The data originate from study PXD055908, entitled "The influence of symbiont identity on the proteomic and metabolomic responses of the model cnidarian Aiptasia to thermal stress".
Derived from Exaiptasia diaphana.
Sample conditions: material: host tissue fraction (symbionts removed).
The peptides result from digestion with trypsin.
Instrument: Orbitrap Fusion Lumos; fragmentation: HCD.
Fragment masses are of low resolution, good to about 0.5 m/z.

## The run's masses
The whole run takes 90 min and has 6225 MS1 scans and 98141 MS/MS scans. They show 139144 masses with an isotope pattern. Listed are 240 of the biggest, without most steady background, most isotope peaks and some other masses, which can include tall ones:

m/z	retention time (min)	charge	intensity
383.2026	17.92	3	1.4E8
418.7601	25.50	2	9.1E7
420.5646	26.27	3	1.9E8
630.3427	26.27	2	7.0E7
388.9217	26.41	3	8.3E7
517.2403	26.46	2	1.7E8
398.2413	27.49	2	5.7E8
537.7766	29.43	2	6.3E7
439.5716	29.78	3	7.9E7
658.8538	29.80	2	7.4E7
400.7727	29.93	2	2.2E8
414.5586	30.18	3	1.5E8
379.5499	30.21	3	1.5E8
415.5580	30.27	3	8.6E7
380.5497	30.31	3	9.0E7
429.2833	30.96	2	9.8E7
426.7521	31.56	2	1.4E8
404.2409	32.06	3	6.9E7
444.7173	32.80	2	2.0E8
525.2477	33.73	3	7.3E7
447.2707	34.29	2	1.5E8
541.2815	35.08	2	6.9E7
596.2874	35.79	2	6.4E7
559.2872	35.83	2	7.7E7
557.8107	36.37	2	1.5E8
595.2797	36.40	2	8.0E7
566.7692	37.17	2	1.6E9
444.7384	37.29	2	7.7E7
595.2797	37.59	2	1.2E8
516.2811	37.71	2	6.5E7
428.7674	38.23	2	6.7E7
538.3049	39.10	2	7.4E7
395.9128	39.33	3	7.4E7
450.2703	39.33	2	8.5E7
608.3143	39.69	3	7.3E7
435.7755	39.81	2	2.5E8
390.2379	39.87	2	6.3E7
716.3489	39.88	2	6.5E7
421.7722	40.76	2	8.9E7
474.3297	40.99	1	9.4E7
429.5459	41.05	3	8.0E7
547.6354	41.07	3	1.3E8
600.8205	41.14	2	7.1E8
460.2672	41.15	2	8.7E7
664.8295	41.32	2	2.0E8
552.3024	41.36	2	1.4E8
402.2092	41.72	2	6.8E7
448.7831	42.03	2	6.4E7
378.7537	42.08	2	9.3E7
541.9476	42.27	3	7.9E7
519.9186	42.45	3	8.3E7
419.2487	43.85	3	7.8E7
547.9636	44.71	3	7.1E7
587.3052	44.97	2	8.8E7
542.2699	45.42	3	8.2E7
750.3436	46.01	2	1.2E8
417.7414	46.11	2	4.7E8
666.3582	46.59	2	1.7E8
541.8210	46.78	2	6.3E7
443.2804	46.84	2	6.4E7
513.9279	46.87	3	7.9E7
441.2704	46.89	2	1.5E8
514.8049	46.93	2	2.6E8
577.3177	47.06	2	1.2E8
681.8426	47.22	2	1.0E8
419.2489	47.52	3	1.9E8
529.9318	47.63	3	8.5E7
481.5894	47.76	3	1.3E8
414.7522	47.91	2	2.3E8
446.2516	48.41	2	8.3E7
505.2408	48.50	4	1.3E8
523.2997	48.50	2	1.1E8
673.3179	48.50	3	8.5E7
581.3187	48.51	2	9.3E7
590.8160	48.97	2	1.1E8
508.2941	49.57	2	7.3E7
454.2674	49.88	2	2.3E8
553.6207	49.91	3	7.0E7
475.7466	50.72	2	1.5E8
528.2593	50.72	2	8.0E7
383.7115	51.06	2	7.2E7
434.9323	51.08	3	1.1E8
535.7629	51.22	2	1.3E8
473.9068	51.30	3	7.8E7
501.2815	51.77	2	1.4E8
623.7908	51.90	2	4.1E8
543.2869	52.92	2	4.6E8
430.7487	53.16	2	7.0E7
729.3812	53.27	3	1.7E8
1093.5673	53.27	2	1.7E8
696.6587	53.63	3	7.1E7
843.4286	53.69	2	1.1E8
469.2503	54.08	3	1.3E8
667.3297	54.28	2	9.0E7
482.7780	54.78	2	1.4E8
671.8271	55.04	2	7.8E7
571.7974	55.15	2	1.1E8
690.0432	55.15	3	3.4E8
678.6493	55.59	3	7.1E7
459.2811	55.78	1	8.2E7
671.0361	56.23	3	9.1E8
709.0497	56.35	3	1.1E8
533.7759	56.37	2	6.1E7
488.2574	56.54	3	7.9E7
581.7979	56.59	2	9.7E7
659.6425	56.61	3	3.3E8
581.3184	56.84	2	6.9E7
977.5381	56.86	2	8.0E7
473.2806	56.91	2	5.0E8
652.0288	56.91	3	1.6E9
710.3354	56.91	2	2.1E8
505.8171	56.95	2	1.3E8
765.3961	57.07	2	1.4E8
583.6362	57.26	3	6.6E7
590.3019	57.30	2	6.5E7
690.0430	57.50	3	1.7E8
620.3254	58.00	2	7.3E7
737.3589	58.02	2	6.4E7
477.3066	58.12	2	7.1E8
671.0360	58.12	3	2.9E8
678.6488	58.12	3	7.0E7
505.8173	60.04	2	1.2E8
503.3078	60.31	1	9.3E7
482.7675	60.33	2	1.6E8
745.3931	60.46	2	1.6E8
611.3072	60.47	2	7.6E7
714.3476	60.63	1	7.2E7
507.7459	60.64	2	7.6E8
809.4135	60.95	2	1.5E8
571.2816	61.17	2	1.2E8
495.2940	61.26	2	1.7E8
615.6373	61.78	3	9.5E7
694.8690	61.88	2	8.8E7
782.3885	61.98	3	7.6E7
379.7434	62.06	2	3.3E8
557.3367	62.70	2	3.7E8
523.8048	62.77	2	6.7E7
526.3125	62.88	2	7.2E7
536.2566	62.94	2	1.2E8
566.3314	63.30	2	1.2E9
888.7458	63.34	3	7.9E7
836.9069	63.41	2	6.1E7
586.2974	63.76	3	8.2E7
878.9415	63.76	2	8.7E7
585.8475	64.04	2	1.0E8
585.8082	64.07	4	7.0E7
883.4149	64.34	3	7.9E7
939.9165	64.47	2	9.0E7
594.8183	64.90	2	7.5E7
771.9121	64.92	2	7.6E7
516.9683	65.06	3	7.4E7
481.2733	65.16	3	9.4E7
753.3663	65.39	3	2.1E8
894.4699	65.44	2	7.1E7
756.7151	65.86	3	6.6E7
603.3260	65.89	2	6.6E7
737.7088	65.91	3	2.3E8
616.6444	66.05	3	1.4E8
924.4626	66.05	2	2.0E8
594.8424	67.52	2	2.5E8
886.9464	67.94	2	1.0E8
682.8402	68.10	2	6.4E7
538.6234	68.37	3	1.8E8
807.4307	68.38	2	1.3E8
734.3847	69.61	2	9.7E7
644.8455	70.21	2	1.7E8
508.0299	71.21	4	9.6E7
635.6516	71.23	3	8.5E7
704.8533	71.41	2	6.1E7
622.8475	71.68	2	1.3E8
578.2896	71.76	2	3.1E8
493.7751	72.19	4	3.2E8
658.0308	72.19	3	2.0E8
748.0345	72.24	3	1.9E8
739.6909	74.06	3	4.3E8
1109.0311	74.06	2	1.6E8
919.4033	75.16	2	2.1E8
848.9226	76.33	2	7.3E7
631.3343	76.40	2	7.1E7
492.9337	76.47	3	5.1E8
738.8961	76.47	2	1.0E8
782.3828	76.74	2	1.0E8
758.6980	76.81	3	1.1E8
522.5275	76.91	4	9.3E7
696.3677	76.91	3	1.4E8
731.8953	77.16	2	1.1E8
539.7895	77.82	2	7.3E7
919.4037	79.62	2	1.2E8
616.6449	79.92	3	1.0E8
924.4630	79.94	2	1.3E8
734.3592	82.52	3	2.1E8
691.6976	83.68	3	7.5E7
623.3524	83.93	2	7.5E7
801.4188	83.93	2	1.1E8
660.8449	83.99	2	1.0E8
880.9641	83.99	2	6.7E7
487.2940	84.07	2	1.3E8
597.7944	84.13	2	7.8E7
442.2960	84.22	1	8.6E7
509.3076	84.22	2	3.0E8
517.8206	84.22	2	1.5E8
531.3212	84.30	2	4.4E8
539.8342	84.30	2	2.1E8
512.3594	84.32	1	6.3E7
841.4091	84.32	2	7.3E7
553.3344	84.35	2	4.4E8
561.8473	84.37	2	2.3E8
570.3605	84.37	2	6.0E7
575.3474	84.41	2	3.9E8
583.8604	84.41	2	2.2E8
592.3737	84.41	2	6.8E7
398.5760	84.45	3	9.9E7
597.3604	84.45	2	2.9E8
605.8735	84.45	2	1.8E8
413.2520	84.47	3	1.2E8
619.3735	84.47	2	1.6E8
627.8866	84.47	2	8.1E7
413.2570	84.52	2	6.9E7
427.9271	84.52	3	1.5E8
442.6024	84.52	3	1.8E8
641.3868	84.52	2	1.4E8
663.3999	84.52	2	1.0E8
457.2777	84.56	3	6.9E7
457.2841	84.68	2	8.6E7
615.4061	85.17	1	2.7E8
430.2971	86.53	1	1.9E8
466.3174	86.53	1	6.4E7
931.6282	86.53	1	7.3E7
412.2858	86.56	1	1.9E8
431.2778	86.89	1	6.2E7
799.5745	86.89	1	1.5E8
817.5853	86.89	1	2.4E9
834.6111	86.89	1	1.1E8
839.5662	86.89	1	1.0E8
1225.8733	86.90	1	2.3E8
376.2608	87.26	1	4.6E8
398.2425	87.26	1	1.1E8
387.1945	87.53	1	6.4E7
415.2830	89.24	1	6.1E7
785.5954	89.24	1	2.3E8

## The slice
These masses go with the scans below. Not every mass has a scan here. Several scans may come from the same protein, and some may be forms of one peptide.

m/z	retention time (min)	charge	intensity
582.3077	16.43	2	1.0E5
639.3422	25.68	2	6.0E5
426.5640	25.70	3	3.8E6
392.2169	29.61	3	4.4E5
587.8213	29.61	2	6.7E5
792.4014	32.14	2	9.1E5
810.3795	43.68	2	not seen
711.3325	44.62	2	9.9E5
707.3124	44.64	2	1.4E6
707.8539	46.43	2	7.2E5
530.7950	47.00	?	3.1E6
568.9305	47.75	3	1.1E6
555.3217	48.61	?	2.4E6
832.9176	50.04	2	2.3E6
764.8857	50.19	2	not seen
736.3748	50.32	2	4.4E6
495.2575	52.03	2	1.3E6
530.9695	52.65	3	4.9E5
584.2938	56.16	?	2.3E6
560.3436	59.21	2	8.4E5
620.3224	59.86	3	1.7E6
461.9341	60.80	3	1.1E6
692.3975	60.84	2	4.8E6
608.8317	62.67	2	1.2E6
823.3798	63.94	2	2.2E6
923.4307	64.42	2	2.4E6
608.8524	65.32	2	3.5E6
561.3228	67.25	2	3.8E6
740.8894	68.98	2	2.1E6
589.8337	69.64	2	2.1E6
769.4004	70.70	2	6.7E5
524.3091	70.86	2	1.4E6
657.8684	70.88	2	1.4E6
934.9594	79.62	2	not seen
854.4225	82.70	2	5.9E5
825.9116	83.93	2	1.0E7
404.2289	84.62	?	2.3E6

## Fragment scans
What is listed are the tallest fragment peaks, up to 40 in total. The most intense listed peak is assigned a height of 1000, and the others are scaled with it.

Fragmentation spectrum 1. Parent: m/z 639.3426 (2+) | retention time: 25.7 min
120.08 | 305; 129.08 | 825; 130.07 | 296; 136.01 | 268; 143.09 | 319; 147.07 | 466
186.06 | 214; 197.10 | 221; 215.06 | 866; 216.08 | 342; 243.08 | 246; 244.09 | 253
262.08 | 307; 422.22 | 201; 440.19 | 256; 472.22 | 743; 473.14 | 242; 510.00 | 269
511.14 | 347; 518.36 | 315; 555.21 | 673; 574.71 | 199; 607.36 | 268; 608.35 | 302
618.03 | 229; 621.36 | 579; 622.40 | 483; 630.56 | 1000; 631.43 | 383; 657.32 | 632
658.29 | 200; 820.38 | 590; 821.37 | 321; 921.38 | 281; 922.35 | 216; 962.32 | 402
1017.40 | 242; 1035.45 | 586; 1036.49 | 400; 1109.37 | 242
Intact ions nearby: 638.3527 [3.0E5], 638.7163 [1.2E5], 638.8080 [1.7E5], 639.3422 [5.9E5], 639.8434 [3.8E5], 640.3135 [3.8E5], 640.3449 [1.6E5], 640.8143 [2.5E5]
Ions assigned:
147.07 → y1
262.08 → y2
472.22 → y4
657.32 → y6
820.38 → y7
921.38 → y8
1035.45 → y9
518.36 → y9^2
574.71 → y10^2
243.08 → b2
621.36 → b5
129.08 → y1-H2O
244.09 → y2-H2O
1017.40 → y9-H2O
440.19 → b4-H2O
215.06 → a2
630.56 → parent-H2O^2
136.01 → Imm-Y
473.14 → y4 M+1
658.29 → y6 M+1
821.37 → y7 M+1
1036.49 → y9 M+1
Sequences that fit:
  EINTYGKPIDK: 0.99
Protein: Uncharacterized protein (A0A913X9N1)

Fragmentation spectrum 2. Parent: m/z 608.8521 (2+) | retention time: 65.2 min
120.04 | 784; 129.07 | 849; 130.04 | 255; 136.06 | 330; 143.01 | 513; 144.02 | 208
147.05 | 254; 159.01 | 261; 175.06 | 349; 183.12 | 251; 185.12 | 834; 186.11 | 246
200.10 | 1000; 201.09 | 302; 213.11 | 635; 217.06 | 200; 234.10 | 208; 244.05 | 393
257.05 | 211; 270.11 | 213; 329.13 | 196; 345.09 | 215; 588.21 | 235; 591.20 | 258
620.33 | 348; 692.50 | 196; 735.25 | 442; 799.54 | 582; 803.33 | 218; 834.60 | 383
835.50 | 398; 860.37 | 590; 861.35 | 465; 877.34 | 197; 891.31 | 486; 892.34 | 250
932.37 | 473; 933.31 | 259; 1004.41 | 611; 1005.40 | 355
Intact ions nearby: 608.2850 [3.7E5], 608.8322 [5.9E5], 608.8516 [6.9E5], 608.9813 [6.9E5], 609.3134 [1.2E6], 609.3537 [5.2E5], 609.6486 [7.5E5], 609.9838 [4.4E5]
Ions assigned:
147.05 → y1
244.05 → y2
588.21 → y6
735.25 → y7
891.31 → y9
1004.41 → y10
213.11 → b2
129.07 → y1-H2O
185.12 → a2
120.04 → Imm-F
892.34 → y9 M+1
1005.40 → y10 M+1
Sequences that fit:
  IVLGVFGDTAPK: 0.99
Protein: Peptidyl-prolyl cis-trans isomerase (A0A913XIC7)

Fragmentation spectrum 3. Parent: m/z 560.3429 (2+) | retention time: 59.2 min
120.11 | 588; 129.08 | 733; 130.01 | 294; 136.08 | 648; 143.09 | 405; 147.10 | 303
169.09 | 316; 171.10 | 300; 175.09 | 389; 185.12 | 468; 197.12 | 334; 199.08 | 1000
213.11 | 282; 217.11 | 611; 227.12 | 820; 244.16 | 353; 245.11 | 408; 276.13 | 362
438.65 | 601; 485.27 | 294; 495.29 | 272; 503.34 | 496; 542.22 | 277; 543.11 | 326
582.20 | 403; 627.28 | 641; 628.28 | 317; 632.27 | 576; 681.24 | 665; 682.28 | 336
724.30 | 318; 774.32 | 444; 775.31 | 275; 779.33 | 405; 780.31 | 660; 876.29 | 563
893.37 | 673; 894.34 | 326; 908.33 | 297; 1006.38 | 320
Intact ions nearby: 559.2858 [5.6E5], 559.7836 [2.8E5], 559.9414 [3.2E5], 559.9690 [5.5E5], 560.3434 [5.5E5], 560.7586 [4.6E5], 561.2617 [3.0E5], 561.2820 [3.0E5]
Ions assigned:
147.10 → y1
495.29 → y5
582.20 → y6
681.24 → y7
780.31 → y8
893.37 → y9
1006.38 → y10
227.12 → b2
129.08 → y1-H2O
199.08 → a2
136.08 → Imm-Y
894.34 → y9 M+1
Sequences that fit:
  LLIVVSGAYGK: 0.99
Protein: Alanine--glyoxylate aminotransferase (A0A913XT10)

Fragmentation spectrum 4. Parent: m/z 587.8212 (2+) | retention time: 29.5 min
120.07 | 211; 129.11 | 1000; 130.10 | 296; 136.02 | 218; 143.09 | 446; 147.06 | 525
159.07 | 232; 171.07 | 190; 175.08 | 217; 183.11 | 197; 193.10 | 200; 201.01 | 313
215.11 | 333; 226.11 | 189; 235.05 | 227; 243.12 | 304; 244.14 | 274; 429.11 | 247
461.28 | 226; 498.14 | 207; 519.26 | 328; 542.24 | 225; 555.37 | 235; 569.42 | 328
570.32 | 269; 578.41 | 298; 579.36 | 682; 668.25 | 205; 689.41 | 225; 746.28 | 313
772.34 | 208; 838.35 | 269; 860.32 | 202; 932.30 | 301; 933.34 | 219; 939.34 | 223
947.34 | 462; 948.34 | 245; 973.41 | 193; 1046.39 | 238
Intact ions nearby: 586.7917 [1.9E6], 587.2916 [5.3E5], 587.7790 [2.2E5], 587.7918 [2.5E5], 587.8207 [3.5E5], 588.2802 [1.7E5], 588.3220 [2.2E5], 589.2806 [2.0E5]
Ions assigned:
147.06 → y1
519.26 → y5
947.34 → y9
1046.39 → y10
129.11 → y1-H2O
948.34 → y9 M+1
Sequences that fit:
  KVDDVVSVADK: 0.90
Protein: peptidylprolyl isomerase (A0A913Y6A7)

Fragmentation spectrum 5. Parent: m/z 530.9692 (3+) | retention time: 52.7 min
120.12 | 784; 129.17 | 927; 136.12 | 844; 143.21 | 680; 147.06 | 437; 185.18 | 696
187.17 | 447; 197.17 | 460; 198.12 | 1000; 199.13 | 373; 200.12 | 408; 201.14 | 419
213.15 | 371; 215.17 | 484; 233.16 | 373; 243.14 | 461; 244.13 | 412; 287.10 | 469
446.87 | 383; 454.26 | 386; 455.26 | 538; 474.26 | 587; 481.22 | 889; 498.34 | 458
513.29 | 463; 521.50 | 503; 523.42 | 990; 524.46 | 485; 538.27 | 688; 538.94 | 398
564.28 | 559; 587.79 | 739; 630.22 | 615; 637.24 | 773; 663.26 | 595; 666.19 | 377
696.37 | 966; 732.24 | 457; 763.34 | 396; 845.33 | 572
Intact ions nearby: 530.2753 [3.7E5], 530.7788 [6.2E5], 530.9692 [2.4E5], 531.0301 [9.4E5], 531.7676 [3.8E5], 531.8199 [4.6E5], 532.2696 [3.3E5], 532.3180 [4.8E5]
Ions assigned:
147.06 → y1
523.42 → y8^2
213.15 → b2
185.18 → a2
136.12 → Imm-Y
Sequences that fit:
  VLIGYPE(+57.02)YIKNPK: 0.30
  VLIGYPEYIK(+57.02)NPK: 0.05
Protein: Uncharacterized protein (A0A913X9N1), if the peptide is right

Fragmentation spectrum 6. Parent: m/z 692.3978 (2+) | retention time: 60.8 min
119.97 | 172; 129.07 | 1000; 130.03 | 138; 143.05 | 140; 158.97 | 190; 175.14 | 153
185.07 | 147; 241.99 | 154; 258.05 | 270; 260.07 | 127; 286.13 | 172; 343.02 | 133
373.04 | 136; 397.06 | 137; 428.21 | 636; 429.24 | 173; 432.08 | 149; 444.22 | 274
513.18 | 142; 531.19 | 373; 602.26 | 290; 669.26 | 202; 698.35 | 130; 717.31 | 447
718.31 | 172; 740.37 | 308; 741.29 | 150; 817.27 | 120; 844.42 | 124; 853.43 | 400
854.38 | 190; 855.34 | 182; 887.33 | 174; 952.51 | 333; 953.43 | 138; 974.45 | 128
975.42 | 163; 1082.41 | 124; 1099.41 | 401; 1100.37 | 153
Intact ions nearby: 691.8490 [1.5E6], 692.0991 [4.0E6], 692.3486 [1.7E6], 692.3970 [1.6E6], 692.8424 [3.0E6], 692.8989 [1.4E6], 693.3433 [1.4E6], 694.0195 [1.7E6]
Ions assigned:
260.07 → y2
428.21 → y4
669.26 → y6
740.37 → y7
853.43 → y8
952.51 → y9
432.08 → b5
531.19 → b6
129.07 → y1-H2O
343.02 → b4-H2O
513.18 → b6-H2O
429.24 → y4 M+1
741.29 → y7 M+1
854.38 → y8 M+1
953.43 → y9 M+1
Sequences that fit:
  GDTSAVIALQPALK: 0.90
Protein: Superoxide dismutase (A0A913WR33)

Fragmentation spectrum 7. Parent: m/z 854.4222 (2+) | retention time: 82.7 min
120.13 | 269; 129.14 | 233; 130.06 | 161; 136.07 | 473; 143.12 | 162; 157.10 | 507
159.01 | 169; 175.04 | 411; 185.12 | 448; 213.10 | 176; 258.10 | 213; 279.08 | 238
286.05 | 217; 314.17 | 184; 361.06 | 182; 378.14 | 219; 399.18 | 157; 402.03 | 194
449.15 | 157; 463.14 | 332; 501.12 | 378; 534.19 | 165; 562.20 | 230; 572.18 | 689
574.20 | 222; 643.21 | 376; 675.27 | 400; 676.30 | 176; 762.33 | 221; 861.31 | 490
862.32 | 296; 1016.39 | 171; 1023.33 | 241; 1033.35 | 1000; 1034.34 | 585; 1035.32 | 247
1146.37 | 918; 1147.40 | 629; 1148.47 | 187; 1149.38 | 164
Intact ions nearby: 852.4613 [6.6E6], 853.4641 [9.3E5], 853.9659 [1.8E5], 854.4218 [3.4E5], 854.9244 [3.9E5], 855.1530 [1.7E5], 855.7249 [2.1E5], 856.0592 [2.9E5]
Ions assigned:
175.04 → y1
361.06 → y3
574.20 → y5
861.31 → y7
1033.35 → y8
1146.37 → y9
762.33 → y12^2
185.12 → b2
463.14 → b4
562.20 → b5
1016.39 → y8-NH3
157.10 → a2
534.19 → a5
675.27 → y6 or b6
136.07 → Imm-Y
159.01 → Imm-W
862.32 → y7 M+1
1034.34 → y8 M+1
1147.40 → y9 M+1
Sequences that fit:
  AIYDVID(+57.02)WTNVADR: 0.75
Protein: Superoxide dismutase (A0A913WR33), if the peptide is right

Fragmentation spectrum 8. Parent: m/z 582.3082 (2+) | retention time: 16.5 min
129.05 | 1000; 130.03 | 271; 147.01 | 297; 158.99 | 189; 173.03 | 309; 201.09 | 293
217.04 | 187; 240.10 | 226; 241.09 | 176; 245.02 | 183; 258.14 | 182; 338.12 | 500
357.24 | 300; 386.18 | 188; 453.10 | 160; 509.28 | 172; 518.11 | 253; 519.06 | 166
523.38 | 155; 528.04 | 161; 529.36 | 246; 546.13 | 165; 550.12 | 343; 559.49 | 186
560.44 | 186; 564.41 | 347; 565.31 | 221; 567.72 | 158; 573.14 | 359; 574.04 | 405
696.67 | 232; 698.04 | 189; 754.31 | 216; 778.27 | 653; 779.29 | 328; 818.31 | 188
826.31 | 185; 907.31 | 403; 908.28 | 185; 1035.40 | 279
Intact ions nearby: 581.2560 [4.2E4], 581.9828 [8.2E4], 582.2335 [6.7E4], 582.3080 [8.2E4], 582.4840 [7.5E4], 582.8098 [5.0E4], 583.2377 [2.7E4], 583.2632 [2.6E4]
Ions assigned:
338.12 → y2
453.10 → y3
778.27 → y6
907.31 → y7
1035.40 → y8
518.11 → y8^2
386.18 → b3
826.31 → b7
509.28 → y8-H2O^2
240.10 → b2-NH3
573.14 → parent-H2O^2
574.04 → parent-NH3^2
779.29 → y6 M+1
908.28 → y7 M+1
Sequences that fit:
  KKEPIDDYR: 0.98
Protein: Uncharacterized protein (A0A913X9N1)

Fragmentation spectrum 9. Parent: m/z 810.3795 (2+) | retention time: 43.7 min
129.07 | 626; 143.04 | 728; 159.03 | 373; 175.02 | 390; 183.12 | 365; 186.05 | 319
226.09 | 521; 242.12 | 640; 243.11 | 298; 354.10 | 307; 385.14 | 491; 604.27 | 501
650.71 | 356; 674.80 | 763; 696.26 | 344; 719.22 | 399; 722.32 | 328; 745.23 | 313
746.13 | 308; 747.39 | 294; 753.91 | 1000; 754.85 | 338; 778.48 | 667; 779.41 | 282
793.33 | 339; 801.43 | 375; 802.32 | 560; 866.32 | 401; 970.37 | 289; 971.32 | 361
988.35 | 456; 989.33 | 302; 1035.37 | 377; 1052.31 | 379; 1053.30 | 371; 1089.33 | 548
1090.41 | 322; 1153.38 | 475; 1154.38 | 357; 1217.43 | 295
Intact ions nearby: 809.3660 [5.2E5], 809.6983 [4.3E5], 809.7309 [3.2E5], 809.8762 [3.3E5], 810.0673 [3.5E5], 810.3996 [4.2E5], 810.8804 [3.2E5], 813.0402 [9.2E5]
Ions assigned:
175.02 → y1
604.27 → y5
719.22 → y6
866.32 → y7
1052.31 → y8
1153.38 → y9
753.91 → y12^2
183.12 → a2
801.43 → parent-H2O^2
159.03 → Imm-W
1154.38 → y9 M+1
Sequences that fit:
  LPQQTWM(+15.99)DAETQR: 0.98
Protein: Uncharacterized protein (A0A913X9N1)

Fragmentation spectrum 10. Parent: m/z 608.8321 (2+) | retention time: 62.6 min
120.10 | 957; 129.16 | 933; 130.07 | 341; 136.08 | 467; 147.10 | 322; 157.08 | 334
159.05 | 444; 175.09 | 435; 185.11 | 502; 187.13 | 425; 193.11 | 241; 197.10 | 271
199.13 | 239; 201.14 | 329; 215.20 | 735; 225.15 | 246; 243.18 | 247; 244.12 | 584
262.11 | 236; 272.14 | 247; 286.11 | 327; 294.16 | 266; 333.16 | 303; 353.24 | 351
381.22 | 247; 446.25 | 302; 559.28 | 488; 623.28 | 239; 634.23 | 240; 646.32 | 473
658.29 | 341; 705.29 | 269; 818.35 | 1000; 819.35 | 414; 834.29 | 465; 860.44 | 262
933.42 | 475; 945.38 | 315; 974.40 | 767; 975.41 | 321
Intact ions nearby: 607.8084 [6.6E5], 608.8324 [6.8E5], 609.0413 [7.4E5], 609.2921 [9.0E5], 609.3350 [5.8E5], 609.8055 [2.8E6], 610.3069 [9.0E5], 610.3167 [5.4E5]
Ions assigned:
175.09 → y1
333.16 → y3
446.25 → y4
559.28 → y5
646.32 → y6
818.35 → y7
974.40 → y9
243.18 → b2
658.29 → b6
157.08 → y1-H2O
225.15 → b2-H2O
381.22 → b4-H2O
215.20 → a2
272.14 → a3
819.35 → y7 M+1
975.41 → y9 M+1
Sequences that fit:
  ELGVD(+57.02)SLISAR: 0.75
Protein: Uncharacterized protein (A0A913X9N1), if the peptide is right

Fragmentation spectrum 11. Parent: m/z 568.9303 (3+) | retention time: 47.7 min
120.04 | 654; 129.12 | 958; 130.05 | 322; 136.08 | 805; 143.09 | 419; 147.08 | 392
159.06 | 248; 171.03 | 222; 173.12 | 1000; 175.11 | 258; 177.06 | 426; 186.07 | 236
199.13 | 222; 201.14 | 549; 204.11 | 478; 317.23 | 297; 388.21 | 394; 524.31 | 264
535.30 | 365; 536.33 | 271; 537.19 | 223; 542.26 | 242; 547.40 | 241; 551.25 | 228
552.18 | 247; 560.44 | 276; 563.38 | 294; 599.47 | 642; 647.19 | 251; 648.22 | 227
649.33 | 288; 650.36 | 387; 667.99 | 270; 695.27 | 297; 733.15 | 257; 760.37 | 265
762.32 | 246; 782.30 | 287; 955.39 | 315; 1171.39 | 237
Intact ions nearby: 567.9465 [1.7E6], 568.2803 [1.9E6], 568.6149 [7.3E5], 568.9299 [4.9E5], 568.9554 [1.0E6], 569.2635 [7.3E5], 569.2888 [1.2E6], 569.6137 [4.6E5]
Ions assigned:
147.08 → y1
204.11 → y2
317.23 → y3
159.06 → y3^2
388.21 → y4
535.30 → y5
782.30 → y7
129.12 → y1-H2O
186.07 → y2-H2O
762.32 → y13-H2O^2
695.27 → y6 or b11^2
120.04 → Imm-F
136.08 → Imm-Y
Sequences that fit:
  YKIC(+57.02)NEDSC(+57.02)FAIGK: 0.99
Protein: Uncharacterized protein (A0A913X9N1)

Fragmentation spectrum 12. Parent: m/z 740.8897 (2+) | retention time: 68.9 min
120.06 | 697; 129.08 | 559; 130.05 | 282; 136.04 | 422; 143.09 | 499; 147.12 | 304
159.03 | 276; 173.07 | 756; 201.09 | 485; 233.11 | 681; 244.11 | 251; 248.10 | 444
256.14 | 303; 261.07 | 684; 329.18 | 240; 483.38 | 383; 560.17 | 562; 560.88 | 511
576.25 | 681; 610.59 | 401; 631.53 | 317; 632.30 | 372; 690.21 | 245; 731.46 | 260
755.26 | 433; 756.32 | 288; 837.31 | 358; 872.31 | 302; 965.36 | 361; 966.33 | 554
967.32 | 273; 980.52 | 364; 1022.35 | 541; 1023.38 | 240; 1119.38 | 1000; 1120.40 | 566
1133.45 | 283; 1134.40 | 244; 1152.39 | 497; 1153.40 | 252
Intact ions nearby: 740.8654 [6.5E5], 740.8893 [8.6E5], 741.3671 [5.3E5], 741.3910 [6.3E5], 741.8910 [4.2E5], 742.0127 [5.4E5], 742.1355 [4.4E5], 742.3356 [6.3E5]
Ions assigned:
147.12 → y1
248.10 → y2
755.26 → y7
965.36 → y9
483.38 → y9^2
1022.35 → y10
1119.38 → y11
560.17 → y11^2
261.07 → b2
129.08 → y1-H2O
233.11 → a2
731.46 → parent-H2O^2
120.06 → Imm-F
1023.38 → y10 M+1
1120.40 → y11 M+1
Sequences that fit:
  LFTPGPLGTSFDTK: 0.99
Protein: Alanine--glyoxylate aminotransferase (A0A913XT10)

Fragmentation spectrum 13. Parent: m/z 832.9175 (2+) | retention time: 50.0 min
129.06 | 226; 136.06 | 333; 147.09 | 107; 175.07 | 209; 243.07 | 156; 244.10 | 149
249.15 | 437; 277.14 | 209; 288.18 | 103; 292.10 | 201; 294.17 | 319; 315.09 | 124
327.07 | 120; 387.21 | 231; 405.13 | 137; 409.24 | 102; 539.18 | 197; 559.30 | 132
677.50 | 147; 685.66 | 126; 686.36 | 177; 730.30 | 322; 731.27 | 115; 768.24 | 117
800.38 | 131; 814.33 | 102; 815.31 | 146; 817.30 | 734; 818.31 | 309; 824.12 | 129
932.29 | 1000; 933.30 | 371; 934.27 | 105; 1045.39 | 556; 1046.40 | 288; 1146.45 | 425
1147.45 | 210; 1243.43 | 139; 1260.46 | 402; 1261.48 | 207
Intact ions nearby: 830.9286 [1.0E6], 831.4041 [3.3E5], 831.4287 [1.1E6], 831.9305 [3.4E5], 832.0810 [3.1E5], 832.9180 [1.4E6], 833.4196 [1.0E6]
Ions assigned:
175.07 → y1
288.18 → y2
387.21 → y3
559.30 → y5
730.30 → y7
817.30 → y8
409.24 → y8^2
932.29 → y9
1045.39 → y10
1146.45 → y11
1260.46 → y12
277.14 → b2
405.13 → b3
800.38 → y8-NH3
1243.43 → y12-NH3
249.15 → a2
824.12 → parent-H2O^2
136.06 → Imm-Y
731.27 → y7 M+1
818.31 → y8 M+1
933.30 → y9 M+1
1046.40 → y10 M+1
1147.45 → y11 M+1
Sequences that fit:
  LYQNTLDSGNGDVIR: 0.99
Protein: Uncharacterized protein (A0A913X9N1)

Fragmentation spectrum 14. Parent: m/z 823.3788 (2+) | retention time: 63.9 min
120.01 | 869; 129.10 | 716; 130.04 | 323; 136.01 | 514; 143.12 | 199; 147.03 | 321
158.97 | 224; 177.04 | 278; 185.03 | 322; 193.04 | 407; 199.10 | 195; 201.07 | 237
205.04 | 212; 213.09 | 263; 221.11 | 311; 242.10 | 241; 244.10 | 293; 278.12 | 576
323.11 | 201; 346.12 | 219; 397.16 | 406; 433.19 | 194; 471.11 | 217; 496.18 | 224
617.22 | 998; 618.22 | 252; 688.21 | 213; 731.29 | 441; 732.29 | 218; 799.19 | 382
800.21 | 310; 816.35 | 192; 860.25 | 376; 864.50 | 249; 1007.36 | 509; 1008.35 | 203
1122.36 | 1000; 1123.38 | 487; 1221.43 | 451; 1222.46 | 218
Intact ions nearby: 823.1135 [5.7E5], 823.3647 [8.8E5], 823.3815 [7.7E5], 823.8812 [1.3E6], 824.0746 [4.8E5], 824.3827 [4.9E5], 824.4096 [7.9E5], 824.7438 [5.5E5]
Ions assigned:
147.03 → y1
346.12 → y3
433.19 → y4
617.22 → y6
731.29 → y7
860.25 → y8
1007.36 → y9
1122.36 → y10
1221.43 → y11
221.11 → b2
278.12 → b3
129.10 → y1-H2O
193.04 → a2
397.16 → a4
496.18 → a5
120.01 → Imm-F
136.01 → Imm-Y
618.22 → y6 M+1
732.29 → y7 M+1
1008.35 → y9 M+1
1123.38 → y10 M+1
1222.46 → y11 M+1
Sequences that fit:
  GYGFVDFENPSSAQK: 0.99
Protein: RRM domain-containing protein (A0A913WXS0)

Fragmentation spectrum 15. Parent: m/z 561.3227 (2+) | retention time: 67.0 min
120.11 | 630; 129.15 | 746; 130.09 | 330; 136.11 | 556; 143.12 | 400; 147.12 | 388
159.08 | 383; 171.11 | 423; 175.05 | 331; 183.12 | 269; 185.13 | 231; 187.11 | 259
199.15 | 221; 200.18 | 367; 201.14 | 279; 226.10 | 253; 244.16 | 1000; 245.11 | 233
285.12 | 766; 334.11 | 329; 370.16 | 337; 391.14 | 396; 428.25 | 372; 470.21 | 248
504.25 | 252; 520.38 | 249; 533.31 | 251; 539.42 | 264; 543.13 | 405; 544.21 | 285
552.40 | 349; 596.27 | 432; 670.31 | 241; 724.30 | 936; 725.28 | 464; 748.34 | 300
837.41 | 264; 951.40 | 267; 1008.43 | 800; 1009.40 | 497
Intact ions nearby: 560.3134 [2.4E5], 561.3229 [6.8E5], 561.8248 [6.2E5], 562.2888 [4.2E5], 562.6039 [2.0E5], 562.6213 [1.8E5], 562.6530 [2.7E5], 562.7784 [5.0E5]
Ions assigned:
147.12 → y1
244.16 → y2
391.14 → y3
504.25 → y4
334.11 → y5^2
724.30 → y6
837.41 → y7
951.40 → y8
1008.43 → y9
171.11 → b2
285.12 → b3
129.15 → y1-H2O
226.10 → y2-H2O
143.12 → a2
552.40 → parent-H2O^2
120.11 → Imm-F
136.11 → Imm-Y
725.28 → y6 M+1
1009.40 → y9 M+1
Sequences that fit:
  IGNIGYLFPK: 0.99
Protein: Alanine--glyoxylate aminotransferase (A0A913XT10)

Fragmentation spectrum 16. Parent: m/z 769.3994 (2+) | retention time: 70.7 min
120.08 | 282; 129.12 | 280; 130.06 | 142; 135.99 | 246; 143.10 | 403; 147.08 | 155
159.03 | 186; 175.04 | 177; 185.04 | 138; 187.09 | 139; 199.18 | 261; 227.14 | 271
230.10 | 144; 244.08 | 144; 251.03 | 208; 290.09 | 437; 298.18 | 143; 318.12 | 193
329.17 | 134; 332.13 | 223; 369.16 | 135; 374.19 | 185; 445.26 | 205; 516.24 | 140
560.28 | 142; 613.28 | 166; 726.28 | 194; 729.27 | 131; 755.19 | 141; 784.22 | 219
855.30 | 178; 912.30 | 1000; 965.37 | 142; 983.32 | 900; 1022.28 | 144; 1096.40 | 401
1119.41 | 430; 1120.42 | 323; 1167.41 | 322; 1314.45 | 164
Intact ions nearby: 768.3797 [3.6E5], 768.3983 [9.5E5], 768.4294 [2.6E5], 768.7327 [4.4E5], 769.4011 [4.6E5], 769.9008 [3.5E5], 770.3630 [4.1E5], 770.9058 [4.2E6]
Ions assigned:
147.08 → y1
755.19 → y7
965.37 → y9
1022.28 → y10
1119.41 → y11
560.28 → y11^2
318.12 → b2
516.24 → b4
129.12 → y1-H2O
230.10 → y2-H2O
143.10 → a1
290.09 → a2
120.08 → Imm-F
1120.42 → y11 M+1
Sequences that fit:
  (+57.02)-LFTPGPLGTSFDTK: 0.35
Protein: Alanine--glyoxylate aminotransferase (A0A913XT10), if the peptide is right

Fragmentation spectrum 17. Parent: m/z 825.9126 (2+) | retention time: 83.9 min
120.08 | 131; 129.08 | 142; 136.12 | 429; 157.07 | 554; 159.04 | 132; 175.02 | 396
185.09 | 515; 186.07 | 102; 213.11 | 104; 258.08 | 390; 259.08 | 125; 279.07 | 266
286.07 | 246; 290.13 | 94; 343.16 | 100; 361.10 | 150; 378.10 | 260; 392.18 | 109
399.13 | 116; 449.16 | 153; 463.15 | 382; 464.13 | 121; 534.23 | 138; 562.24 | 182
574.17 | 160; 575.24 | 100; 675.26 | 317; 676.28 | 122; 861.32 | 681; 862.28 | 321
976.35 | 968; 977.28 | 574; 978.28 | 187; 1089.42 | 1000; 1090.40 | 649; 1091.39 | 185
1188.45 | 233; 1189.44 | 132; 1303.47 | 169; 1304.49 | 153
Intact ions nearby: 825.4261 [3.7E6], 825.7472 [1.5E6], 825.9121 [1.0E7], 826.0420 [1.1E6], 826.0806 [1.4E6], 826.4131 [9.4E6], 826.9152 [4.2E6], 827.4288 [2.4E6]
Ions assigned:
175.02 → y1
290.13 → y2
361.10 → y3
574.17 → y5
861.32 → y7
976.35 → y8
1089.42 → y9
1188.45 → y10
1303.47 → y11
185.09 → b2
463.15 → b4
562.24 → b5
343.16 → y3-H2O
157.07 → a2
534.23 → a5
675.26 → y6 or b6
136.12 → Imm-Y
159.04 → Imm-W
464.13 → b4 M+1
862.28 → y7 M+1
977.28 → y8 M+1
1090.40 → y9 M+1
1189.44 → y10 M+1
1304.49 → y11 M+1
Sequences that fit:
  AIYDVIDWTNVADR: 0.99
Protein: Superoxide dismutase (A0A913WR33)

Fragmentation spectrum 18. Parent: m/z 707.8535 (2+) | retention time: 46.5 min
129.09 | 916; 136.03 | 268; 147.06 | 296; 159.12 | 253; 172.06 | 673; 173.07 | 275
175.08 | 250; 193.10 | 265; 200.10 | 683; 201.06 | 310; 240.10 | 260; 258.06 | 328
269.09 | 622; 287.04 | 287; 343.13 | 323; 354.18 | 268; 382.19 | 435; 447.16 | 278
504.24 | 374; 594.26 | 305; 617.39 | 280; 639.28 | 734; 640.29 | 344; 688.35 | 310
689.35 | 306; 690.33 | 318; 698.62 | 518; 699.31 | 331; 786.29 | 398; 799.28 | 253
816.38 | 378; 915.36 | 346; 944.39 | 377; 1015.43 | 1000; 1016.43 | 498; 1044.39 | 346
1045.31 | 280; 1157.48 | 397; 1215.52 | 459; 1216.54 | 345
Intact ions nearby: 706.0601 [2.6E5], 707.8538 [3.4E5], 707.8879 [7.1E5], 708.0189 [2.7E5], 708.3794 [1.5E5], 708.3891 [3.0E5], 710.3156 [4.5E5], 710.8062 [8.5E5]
Ions assigned:
175.08 → y1
639.28 → y6
786.29 → y7
915.36 → y8
1044.39 → y9
1157.48 → y10
258.06 → b2
944.39 → b8
240.10 → b2-H2O
354.18 → b3-NH3
343.13 → y3 or a3
698.62 → parent-H2O^2
640.29 → y6 M+1
1045.31 → y9 M+1
Sequences that fit:
  QELEEFPAQPAR: 0.99
Protein: FAD dependent oxidoreductase domain-containing protein (A0A913YFT0)

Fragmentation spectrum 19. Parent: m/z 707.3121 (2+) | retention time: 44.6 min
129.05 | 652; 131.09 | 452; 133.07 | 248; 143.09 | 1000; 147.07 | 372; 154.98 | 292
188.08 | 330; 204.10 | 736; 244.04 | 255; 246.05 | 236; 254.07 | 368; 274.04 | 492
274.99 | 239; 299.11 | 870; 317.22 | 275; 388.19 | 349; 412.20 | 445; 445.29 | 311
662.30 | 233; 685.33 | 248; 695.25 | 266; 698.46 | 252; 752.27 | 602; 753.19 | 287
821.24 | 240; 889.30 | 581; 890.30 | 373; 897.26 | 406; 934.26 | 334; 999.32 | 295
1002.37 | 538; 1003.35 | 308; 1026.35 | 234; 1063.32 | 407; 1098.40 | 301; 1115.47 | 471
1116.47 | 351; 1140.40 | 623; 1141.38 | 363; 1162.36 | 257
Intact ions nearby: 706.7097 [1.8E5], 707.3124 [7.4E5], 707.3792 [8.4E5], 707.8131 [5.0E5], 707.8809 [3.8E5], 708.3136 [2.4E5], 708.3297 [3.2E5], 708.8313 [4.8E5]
Relative to scan 11, this peptide measures about 291.16 Da lighter. Shared peaks include scan 11's y1, y2, y3 and y4.
Ions assigned:
147.07 → y1
204.10 → y2
317.22 → y3
388.19 → y4
695.25 → y6
897.26 → y8
1140.40 → y10
274.04 → b2
129.05 → y1-H2O
299.11 → y3-H2O
246.05 → a2
1026.35 → b8 or y9
698.46 → parent-H2O^2
1141.38 → y10 M+1
Sequences that fit:
  IC(+57.02)NEDSC(+57.02)FAIGK: 0.99
Protein: Uncharacterized protein (A0A913X9N1)

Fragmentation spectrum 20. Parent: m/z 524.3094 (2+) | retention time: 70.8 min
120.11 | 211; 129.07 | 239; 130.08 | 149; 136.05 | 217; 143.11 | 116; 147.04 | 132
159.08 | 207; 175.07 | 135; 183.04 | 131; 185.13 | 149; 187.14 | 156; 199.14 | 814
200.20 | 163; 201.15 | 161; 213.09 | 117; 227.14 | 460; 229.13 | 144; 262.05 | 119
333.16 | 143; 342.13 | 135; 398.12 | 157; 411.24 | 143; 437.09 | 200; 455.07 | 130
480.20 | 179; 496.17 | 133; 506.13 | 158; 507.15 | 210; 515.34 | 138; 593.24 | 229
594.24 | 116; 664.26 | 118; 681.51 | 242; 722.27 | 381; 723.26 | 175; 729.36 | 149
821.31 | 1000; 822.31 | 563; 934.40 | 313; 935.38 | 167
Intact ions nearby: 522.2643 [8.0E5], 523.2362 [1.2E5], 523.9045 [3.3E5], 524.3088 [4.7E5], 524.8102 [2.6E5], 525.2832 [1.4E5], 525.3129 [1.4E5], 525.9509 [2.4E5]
Ions assigned:
147.04 → y1
262.05 → y2
333.16 → y3
480.20 → y4
593.24 → y5
722.27 → y6
821.31 → y7
411.24 → y7^2
934.40 → y8
227.14 → b2
455.07 → b4
129.07 → y1-H2O
199.14 → a2
515.34 → parent-H2O^2
120.11 → Imm-F
594.24 → y5 M+1
723.26 → y6 M+1
822.31 → y7 M+1
935.38 → y8 M+1
Sequences that fit:
  ILVELFADK: 0.99
Protein: peptidylprolyl isomerase (A0A913Y6A7)

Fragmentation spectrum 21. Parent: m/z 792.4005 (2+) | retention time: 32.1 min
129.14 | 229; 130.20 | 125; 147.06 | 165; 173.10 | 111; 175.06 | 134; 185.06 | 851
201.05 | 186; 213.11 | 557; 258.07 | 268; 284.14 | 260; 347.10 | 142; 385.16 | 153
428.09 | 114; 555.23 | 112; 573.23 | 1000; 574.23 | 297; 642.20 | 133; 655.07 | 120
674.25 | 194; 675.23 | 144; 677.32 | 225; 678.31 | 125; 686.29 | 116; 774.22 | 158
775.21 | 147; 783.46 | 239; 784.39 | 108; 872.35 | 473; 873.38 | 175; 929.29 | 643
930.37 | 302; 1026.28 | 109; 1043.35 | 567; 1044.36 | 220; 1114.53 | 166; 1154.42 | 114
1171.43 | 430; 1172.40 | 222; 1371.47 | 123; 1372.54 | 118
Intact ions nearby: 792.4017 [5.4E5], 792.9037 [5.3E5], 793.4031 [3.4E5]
Ions assigned:
147.06 → y1
347.10 → y3
573.23 → y5
674.25 → y6
872.35 → y8
929.29 → y9
1043.35 → y10
1114.53 → y11
1171.43 → y12
1371.47 → y14
686.29 → y14^2
213.11 → b2
284.14 → b3
258.07 → y2-H2O
555.23 → y5-H2O
1154.42 → y12-NH3
677.32 → y14-H2O^2
185.06 → a2
385.16 → a4
783.46 → parent-H2O^2
574.23 → y5 M+1
873.38 → y8 M+1
930.37 → y9 M+1
1044.36 → y10 M+1
1172.40 → y12 M+1
1372.54 → y14 M+1
Sequences that fit:
  VIAEGANGPTTPEAEK: 0.99
Protein: glutamate dehydrogenase [NAD(P)(+)] (A0A913WQY7)

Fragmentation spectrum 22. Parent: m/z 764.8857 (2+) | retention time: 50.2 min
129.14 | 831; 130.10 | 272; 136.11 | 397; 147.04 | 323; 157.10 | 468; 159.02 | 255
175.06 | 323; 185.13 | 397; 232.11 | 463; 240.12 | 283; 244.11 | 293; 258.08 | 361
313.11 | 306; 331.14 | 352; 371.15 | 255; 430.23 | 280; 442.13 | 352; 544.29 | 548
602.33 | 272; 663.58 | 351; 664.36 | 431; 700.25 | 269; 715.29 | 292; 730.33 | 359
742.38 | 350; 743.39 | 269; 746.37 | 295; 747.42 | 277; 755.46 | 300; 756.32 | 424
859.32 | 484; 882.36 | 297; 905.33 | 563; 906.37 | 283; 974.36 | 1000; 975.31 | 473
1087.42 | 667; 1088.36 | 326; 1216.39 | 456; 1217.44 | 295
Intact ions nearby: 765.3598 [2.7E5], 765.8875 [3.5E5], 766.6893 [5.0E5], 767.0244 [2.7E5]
Ions assigned:
175.06 → y1
232.11 → y2
331.14 → y3
430.23 → y4
544.29 → y6
730.33 → y7
859.32 → y8
974.36 → y9
1087.42 → y10
1216.39 → y11
185.13 → b2
313.11 → b3
442.13 → b4
157.10 → a2
975.31 → y9 M+1
1088.36 → y10 M+1
1217.44 → y11 M+1
Sequences that fit:
  ALQELDEE(+57.02)GGVVGR: 0.70
Protein: Alanine--glyoxylate aminotransferase (A0A913XT10), if the peptide is right

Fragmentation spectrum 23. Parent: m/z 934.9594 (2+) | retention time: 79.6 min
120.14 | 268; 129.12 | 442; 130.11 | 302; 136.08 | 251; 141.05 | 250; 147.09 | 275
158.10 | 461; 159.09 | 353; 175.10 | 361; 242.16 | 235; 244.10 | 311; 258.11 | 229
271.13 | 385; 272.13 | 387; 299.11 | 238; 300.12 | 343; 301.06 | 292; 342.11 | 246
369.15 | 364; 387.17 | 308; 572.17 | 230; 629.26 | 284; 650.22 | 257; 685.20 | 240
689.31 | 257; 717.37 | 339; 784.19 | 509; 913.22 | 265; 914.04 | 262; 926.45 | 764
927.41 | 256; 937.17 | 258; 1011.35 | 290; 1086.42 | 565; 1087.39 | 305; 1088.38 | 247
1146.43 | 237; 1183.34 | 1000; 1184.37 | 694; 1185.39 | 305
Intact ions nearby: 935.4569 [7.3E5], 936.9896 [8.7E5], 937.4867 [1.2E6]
Ions assigned:
147.09 → y1
650.22 → y6
926.45 → y8
1086.42 → y9
1183.34 → y10
300.12 → b2
387.17 → b3
129.12 → y1-H2O
369.15 → b3-H2O
272.13 → a2
136.08 → Imm-Y
159.09 → Imm-W
927.41 → y8 M+1
1087.39 → y9 M+1
1184.37 → y10 M+1
Sequences that fit:
  IWSVSLPC(+57.02)YLNSAAC(+57.02)K: 0.90
Protein: peptidylprolyl isomerase (A0A913Y6A7)

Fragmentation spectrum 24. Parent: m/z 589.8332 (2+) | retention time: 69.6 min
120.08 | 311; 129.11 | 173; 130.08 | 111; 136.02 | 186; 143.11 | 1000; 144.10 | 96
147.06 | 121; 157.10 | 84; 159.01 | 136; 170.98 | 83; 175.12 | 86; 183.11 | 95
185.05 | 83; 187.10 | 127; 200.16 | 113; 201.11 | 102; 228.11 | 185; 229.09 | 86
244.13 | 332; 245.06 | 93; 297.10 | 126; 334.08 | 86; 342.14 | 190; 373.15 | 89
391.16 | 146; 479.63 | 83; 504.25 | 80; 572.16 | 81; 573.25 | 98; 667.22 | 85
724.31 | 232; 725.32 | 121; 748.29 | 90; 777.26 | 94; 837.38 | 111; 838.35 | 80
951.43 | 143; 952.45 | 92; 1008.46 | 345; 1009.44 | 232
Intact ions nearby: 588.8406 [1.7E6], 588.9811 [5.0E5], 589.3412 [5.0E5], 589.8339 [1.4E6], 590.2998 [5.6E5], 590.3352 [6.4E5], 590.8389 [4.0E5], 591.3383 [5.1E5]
Compared with scan 15, the neutral mass is about 57.02 Da heavier. Shared peaks include scan 15's y2, y3, y4, y5^2, y6, y7, y8 and y9. Shifted by that mass: scan 15's b2 to 228.11, b3 to 342.14.
Ions assigned:
147.06 → y1
244.13 → y2
391.16 → y3
504.25 → y4
667.22 → y5
334.08 → y5^2
724.31 → y6
837.38 → y7
951.43 → y8
1008.46 → y9
170.98 → b1
228.11 → b2
342.14 → b3
129.11 → y1-H2O
373.15 → y3-H2O
143.11 → a1
200.16 → a2
120.08 → Imm-F
136.02 → Imm-Y
725.32 → y6 M+1
952.45 → y8 M+1
1009.44 → y9 M+1
Sequences that fit:
  (+57.02)-IGNIGYLFPK: 0.85
Protein: Alanine--glyoxylate aminotransferase (A0A913XT10)

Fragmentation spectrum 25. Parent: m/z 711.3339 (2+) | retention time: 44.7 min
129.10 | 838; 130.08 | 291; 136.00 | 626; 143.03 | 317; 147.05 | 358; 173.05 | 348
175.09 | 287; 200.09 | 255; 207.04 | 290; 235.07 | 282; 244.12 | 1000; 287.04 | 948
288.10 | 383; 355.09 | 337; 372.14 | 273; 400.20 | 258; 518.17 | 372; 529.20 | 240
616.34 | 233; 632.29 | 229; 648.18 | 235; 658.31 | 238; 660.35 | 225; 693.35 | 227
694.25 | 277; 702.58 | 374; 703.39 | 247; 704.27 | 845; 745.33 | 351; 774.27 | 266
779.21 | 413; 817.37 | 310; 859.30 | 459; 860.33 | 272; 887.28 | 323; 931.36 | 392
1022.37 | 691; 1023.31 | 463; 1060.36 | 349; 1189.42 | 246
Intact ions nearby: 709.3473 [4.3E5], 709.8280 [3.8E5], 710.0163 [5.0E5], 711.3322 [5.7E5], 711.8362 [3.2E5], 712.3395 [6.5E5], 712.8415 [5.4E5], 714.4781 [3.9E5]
Ions assigned:
147.05 → y1
244.12 → y2
529.20 → y5
658.31 → y6
745.33 → y7
859.30 → y8
1022.37 → y9
173.05 → b2
287.04 → b3
400.20 → b4
129.10 → y1-H2O
616.34 → y11-H2O^2
660.35 → b6-NH3
372.14 → a4
702.58 → parent-H2O^2
136.00 → Imm-Y
860.33 → y8 M+1
1023.31 → y9 M+1
Sequences that fit:
  DGNIYNSEGIDPK: 0.99
Protein: glutamate dehydrogenase [NAD(P)(+)] (A0A913WQY7)

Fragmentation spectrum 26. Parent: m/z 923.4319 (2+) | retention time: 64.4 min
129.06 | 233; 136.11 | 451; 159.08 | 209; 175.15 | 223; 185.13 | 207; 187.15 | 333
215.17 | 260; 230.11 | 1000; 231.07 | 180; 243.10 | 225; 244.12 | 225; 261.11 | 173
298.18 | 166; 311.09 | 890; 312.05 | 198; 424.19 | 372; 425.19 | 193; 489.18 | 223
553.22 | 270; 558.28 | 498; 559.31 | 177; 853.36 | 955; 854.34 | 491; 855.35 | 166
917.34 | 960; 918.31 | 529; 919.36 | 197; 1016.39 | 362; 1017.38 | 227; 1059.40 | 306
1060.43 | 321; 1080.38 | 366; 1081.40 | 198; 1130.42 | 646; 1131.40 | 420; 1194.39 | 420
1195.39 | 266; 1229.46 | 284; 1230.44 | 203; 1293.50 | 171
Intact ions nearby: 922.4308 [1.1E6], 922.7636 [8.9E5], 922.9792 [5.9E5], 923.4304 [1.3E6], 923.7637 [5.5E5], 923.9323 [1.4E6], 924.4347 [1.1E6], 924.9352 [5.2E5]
Ions assigned:
175.15 → y1
558.28 → y5
917.34 → y8
1080.38 → y9
1194.39 → y10
1293.50 → y11
311.09 → b2
424.19 → b3
553.22 → b4
559.31 → y5 M+1
918.31 → y8 M+1
1081.40 → y9 M+1
1195.39 → y10 M+1
Sequences that fit:
  YM(+15.99)LEVNYPM(+15.99)DNGIVR: 0.99
Protein: Actin-related protein 2 (A0A913XB31)

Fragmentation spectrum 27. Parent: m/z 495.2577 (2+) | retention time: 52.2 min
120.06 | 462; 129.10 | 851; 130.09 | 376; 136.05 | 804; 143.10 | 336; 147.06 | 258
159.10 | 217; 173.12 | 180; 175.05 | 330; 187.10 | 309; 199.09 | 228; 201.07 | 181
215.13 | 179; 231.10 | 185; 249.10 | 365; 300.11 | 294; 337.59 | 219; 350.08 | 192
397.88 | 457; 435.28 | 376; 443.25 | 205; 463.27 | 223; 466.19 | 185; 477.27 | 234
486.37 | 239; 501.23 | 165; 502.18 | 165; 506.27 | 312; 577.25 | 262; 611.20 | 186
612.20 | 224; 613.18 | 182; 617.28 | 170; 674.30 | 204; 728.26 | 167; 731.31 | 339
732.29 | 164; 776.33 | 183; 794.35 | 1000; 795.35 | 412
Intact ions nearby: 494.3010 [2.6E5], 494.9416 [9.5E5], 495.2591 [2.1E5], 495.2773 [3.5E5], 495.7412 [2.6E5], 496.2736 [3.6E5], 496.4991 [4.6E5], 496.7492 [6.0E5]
Ions assigned:
175.05 → y1
435.28 → y3
506.27 → y4
577.25 → y5
674.30 → y6
337.59 → y6^2
731.31 → y7
466.19 → b5-H2O
231.10 → a2
486.37 → parent-H2O^2
120.06 → Imm-F
732.29 → y7 M+1
Sequences that fit:
  EEGPAALFR: 0.99
Protein: Mitochondrial carnitine/acylcarnitine carrier protein (A0A913X2X5)

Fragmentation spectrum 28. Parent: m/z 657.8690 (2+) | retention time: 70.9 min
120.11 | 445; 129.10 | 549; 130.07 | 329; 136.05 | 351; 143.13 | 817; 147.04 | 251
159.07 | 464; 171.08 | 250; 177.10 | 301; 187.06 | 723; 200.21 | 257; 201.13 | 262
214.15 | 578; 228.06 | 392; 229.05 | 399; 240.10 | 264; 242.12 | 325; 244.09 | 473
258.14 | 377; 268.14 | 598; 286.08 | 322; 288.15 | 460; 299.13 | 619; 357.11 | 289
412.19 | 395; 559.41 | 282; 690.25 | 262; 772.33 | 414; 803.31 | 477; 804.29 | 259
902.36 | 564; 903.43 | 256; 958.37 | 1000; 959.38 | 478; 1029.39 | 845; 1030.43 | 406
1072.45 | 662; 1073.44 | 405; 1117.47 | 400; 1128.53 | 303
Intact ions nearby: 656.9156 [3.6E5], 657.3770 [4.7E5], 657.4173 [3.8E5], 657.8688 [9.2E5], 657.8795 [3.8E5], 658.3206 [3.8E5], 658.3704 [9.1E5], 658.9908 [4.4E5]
Ions assigned:
147.04 → y1
772.33 → y8
958.37 → y10
1029.39 → y11
1128.53 → y12
187.06 → b2
286.08 → b3
357.11 → b4
268.14 → b3-H2O
159.07 → a2
258.14 → a3
959.38 → y10 M+1
1030.43 → y11 M+1
Sequences that fit:
  VSVAGEIGDVIAGK: 0.90
Protein: Ketimine reductase mu-crystallin (A0A913XRH8)

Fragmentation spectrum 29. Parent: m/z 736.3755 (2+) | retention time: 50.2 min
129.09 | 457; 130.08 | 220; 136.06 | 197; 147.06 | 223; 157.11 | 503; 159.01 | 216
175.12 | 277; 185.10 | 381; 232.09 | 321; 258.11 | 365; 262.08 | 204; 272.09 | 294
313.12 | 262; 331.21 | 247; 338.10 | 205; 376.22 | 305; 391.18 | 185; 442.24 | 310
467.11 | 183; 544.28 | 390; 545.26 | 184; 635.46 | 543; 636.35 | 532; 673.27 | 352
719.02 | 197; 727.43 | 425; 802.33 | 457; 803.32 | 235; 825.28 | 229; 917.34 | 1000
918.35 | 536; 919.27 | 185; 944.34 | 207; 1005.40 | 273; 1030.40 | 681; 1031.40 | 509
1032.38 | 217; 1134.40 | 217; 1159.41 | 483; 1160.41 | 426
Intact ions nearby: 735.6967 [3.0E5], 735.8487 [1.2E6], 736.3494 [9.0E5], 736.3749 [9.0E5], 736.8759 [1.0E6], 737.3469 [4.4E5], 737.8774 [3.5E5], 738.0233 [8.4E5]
Ions assigned:
175.12 → y1
232.09 → y2
331.21 → y3
544.28 → y6
673.27 → y7
802.33 → y8
917.34 → y9
1030.40 → y10
1159.41 → y11
185.10 → b2
313.12 → b3
442.24 → b4
157.11 → a2
727.43 → parent-H2O^2
545.26 → y6 M+1
803.32 → y8 M+1
918.35 → y9 M+1
1031.40 → y10 M+1
1160.41 → y11 M+1
Sequences that fit:
  ALQELDEEGGVVGR: 0.99
Protein: Alanine--glyoxylate aminotransferase (A0A913XT10)

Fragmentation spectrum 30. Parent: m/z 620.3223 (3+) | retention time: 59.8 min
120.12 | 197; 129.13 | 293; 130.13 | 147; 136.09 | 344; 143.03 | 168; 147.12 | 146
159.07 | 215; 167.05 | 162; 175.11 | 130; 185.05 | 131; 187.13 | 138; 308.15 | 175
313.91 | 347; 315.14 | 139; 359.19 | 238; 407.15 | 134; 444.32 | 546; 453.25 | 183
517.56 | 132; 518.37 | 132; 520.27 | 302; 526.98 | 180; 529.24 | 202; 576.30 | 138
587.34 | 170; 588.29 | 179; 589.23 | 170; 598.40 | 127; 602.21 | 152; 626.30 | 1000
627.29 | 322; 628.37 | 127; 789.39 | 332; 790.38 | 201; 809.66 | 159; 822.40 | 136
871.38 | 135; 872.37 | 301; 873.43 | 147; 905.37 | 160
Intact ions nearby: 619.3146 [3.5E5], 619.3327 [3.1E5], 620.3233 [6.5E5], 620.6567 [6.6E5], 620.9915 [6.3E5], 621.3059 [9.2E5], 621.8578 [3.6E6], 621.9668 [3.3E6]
Ions assigned:
175.11 → y1
359.19 → y3
529.24 → y5
626.30 → y6
313.91 → y6^2
789.39 → y7
598.40 → y11^2
308.15 → b2
407.15 → b3
520.27 → b4
822.40 → b8
453.25 → b9-H2O^2
167.05 → a1
136.09 → Imm-Y
627.29 → y6 M+1
790.38 → y7 M+1
Sequences that fit:
  H(+57.02)IVLSGGTTM(+15.99)YPGLPSR: 0.50
  (+57.02)-HIVLSGGTTM(+15.99)YPGLPSR: 0.20
Protein: Actin-related protein 2 (A0A913XB31), if the peptide is right

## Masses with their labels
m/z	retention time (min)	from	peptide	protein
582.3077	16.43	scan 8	KKEPIDDYR	Uncharacterized protein (A0A913X9N1)
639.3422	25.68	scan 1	EINTYGKPIDK	Uncharacterized protein (A0A913X9N1)
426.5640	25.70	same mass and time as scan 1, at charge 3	EINTYGKPIDK	Uncharacterized protein (A0A913X9N1)
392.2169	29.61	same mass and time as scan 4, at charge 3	KVDDVVSVADK	peptidylprolyl isomerase (A0A913Y6A7)
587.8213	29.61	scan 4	KVDDVVSVADK	peptidylprolyl isomerase (A0A913Y6A7)
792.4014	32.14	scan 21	VIAEGANGPTTPEAEK	glutamate dehydrogenase [NAD(P)(+)] (A0A913WQY7)
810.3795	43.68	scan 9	LPQQTWM(+15.99)DAETQR	Uncharacterized protein (A0A913X9N1)
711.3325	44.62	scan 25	DGNIYNSEGIDPK	glutamate dehydrogenase [NAD(P)(+)] (A0A913WQY7)
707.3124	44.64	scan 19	IC(+57.02)NEDSC(+57.02)FAIGK	Uncharacterized protein (A0A913X9N1)
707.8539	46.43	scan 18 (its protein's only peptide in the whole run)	QELEEFPAQPAR	FAD dependent oxidoreductase domain-containing protein (A0A913YFT0) (rests on one peptide)
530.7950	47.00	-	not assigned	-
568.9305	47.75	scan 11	YKIC(+57.02)NEDSC(+57.02)FAIGK	Uncharacterized protein (A0A913X9N1)
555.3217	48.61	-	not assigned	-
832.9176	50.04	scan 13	LYQNTLDSGNGDVIR	Uncharacterized protein (A0A913X9N1)
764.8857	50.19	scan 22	ALQELDEE(+57.02)GGVVGR (uncertain)	Alanine--glyoxylate aminotransferase (A0A913XT10), if the peptide is right
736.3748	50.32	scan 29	ALQELDEEGGVVGR	Alanine--glyoxylate aminotransferase (A0A913XT10)
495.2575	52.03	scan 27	EEGPAALFR	Mitochondrial carnitine/acylcarnitine carrier protein (A0A913X2X5)
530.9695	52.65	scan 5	VLIGYPE(+57.02)YIKNPK (only a guess)	Uncharacterized protein (A0A913X9N1), if the peptide is right
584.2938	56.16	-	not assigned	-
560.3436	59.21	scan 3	LLIVVSGAYGK	Alanine--glyoxylate aminotransferase (A0A913XT10)
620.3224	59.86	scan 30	H(+57.02)IVLSGGTTM(+15.99)YPGLPSR (uncertain)	Actin-related protein 2 (A0A913XB31), if the peptide is right
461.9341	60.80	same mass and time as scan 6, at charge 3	GDTSAVIALQPALK	Superoxide dismutase (A0A913WR33)
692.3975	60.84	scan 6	GDTSAVIALQPALK	Superoxide dismutase (A0A913WR33)
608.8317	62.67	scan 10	ELGVD(+57.02)SLISAR (uncertain)	Uncharacterized protein (A0A913X9N1), if the peptide is right
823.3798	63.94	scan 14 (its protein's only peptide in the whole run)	GYGFVDFENPSSAQK	RRM domain-containing protein (A0A913WXS0) (rests on one peptide)
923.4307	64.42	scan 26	YM(+15.99)LEVNYPM(+15.99)DNGIVR	Actin-related protein 2 (A0A913XB31)
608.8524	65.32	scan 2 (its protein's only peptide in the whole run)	IVLGVFGDTAPK	Peptidyl-prolyl cis-trans isomerase (A0A913XIC7) (rests on one peptide)
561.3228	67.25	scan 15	IGNIGYLFPK	Alanine--glyoxylate aminotransferase (A0A913XT10)
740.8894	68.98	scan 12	LFTPGPLGTSFDTK	Alanine--glyoxylate aminotransferase (A0A913XT10)
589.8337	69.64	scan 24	(+57.02)-IGNIGYLFPK	Alanine--glyoxylate aminotransferase (A0A913XT10)
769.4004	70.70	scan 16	(+57.02)-LFTPGPLGTSFDTK (only a guess)	Alanine--glyoxylate aminotransferase (A0A913XT10), if the peptide is right
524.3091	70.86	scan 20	ILVELFADK	peptidylprolyl isomerase (A0A913Y6A7)
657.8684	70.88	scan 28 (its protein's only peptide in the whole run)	VSVAGEIGDVIAGK	Ketimine reductase mu-crystallin (A0A913XRH8) (rests on one peptide)
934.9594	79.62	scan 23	IWSVSLPC(+57.02)YLNSAAC(+57.02)K	peptidylprolyl isomerase (A0A913Y6A7)
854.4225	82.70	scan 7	AIYDVID(+57.02)WTNVADR (uncertain)	Superoxide dismutase (A0A913WR33), if the peptide is right
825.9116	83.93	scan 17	AIYDVIDWTNVADR	Superoxide dismutase (A0A913WR33)
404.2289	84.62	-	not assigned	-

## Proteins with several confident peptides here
- Scans 1, 8, 9, 11, 13 and 19: 6 peptides of Uncharacterized protein (A0A913X9N1). These scans cover residues 64-77, 302-310, 359-373, 449-461 and 514-524 of its 740 residues. Scans 5 and 10 may belong here too.
- Scans 3, 12, 15, 24 and 29: 4 peptides of Alanine--glyoxylate aminotransferase (A0A913XT10). These scans cover residues 49-62, 127-137, 299-312 and 385-394 of its 419 residues. Scans 16 and 22 may belong here too.
- Scans 4, 20 and 23: 3 peptides of peptidylprolyl isomerase (A0A913Y6A7). These scans cover residues 26-34, 208-218 and 286-301 of its 389 residues.
- Scans 6 and 17: 2 peptides of Superoxide dismutase (A0A913WR33). These scans cover residues 78-91 and 205-218 of its 224 residues. Scan 7 may belong here too.
- Scans 21 and 25: 2 peptides of glutamate dehydrogenase [NAD(P)(+)] (A0A913WQY7). These scans cover residues 373-385 and 782-797 of its 938 residues.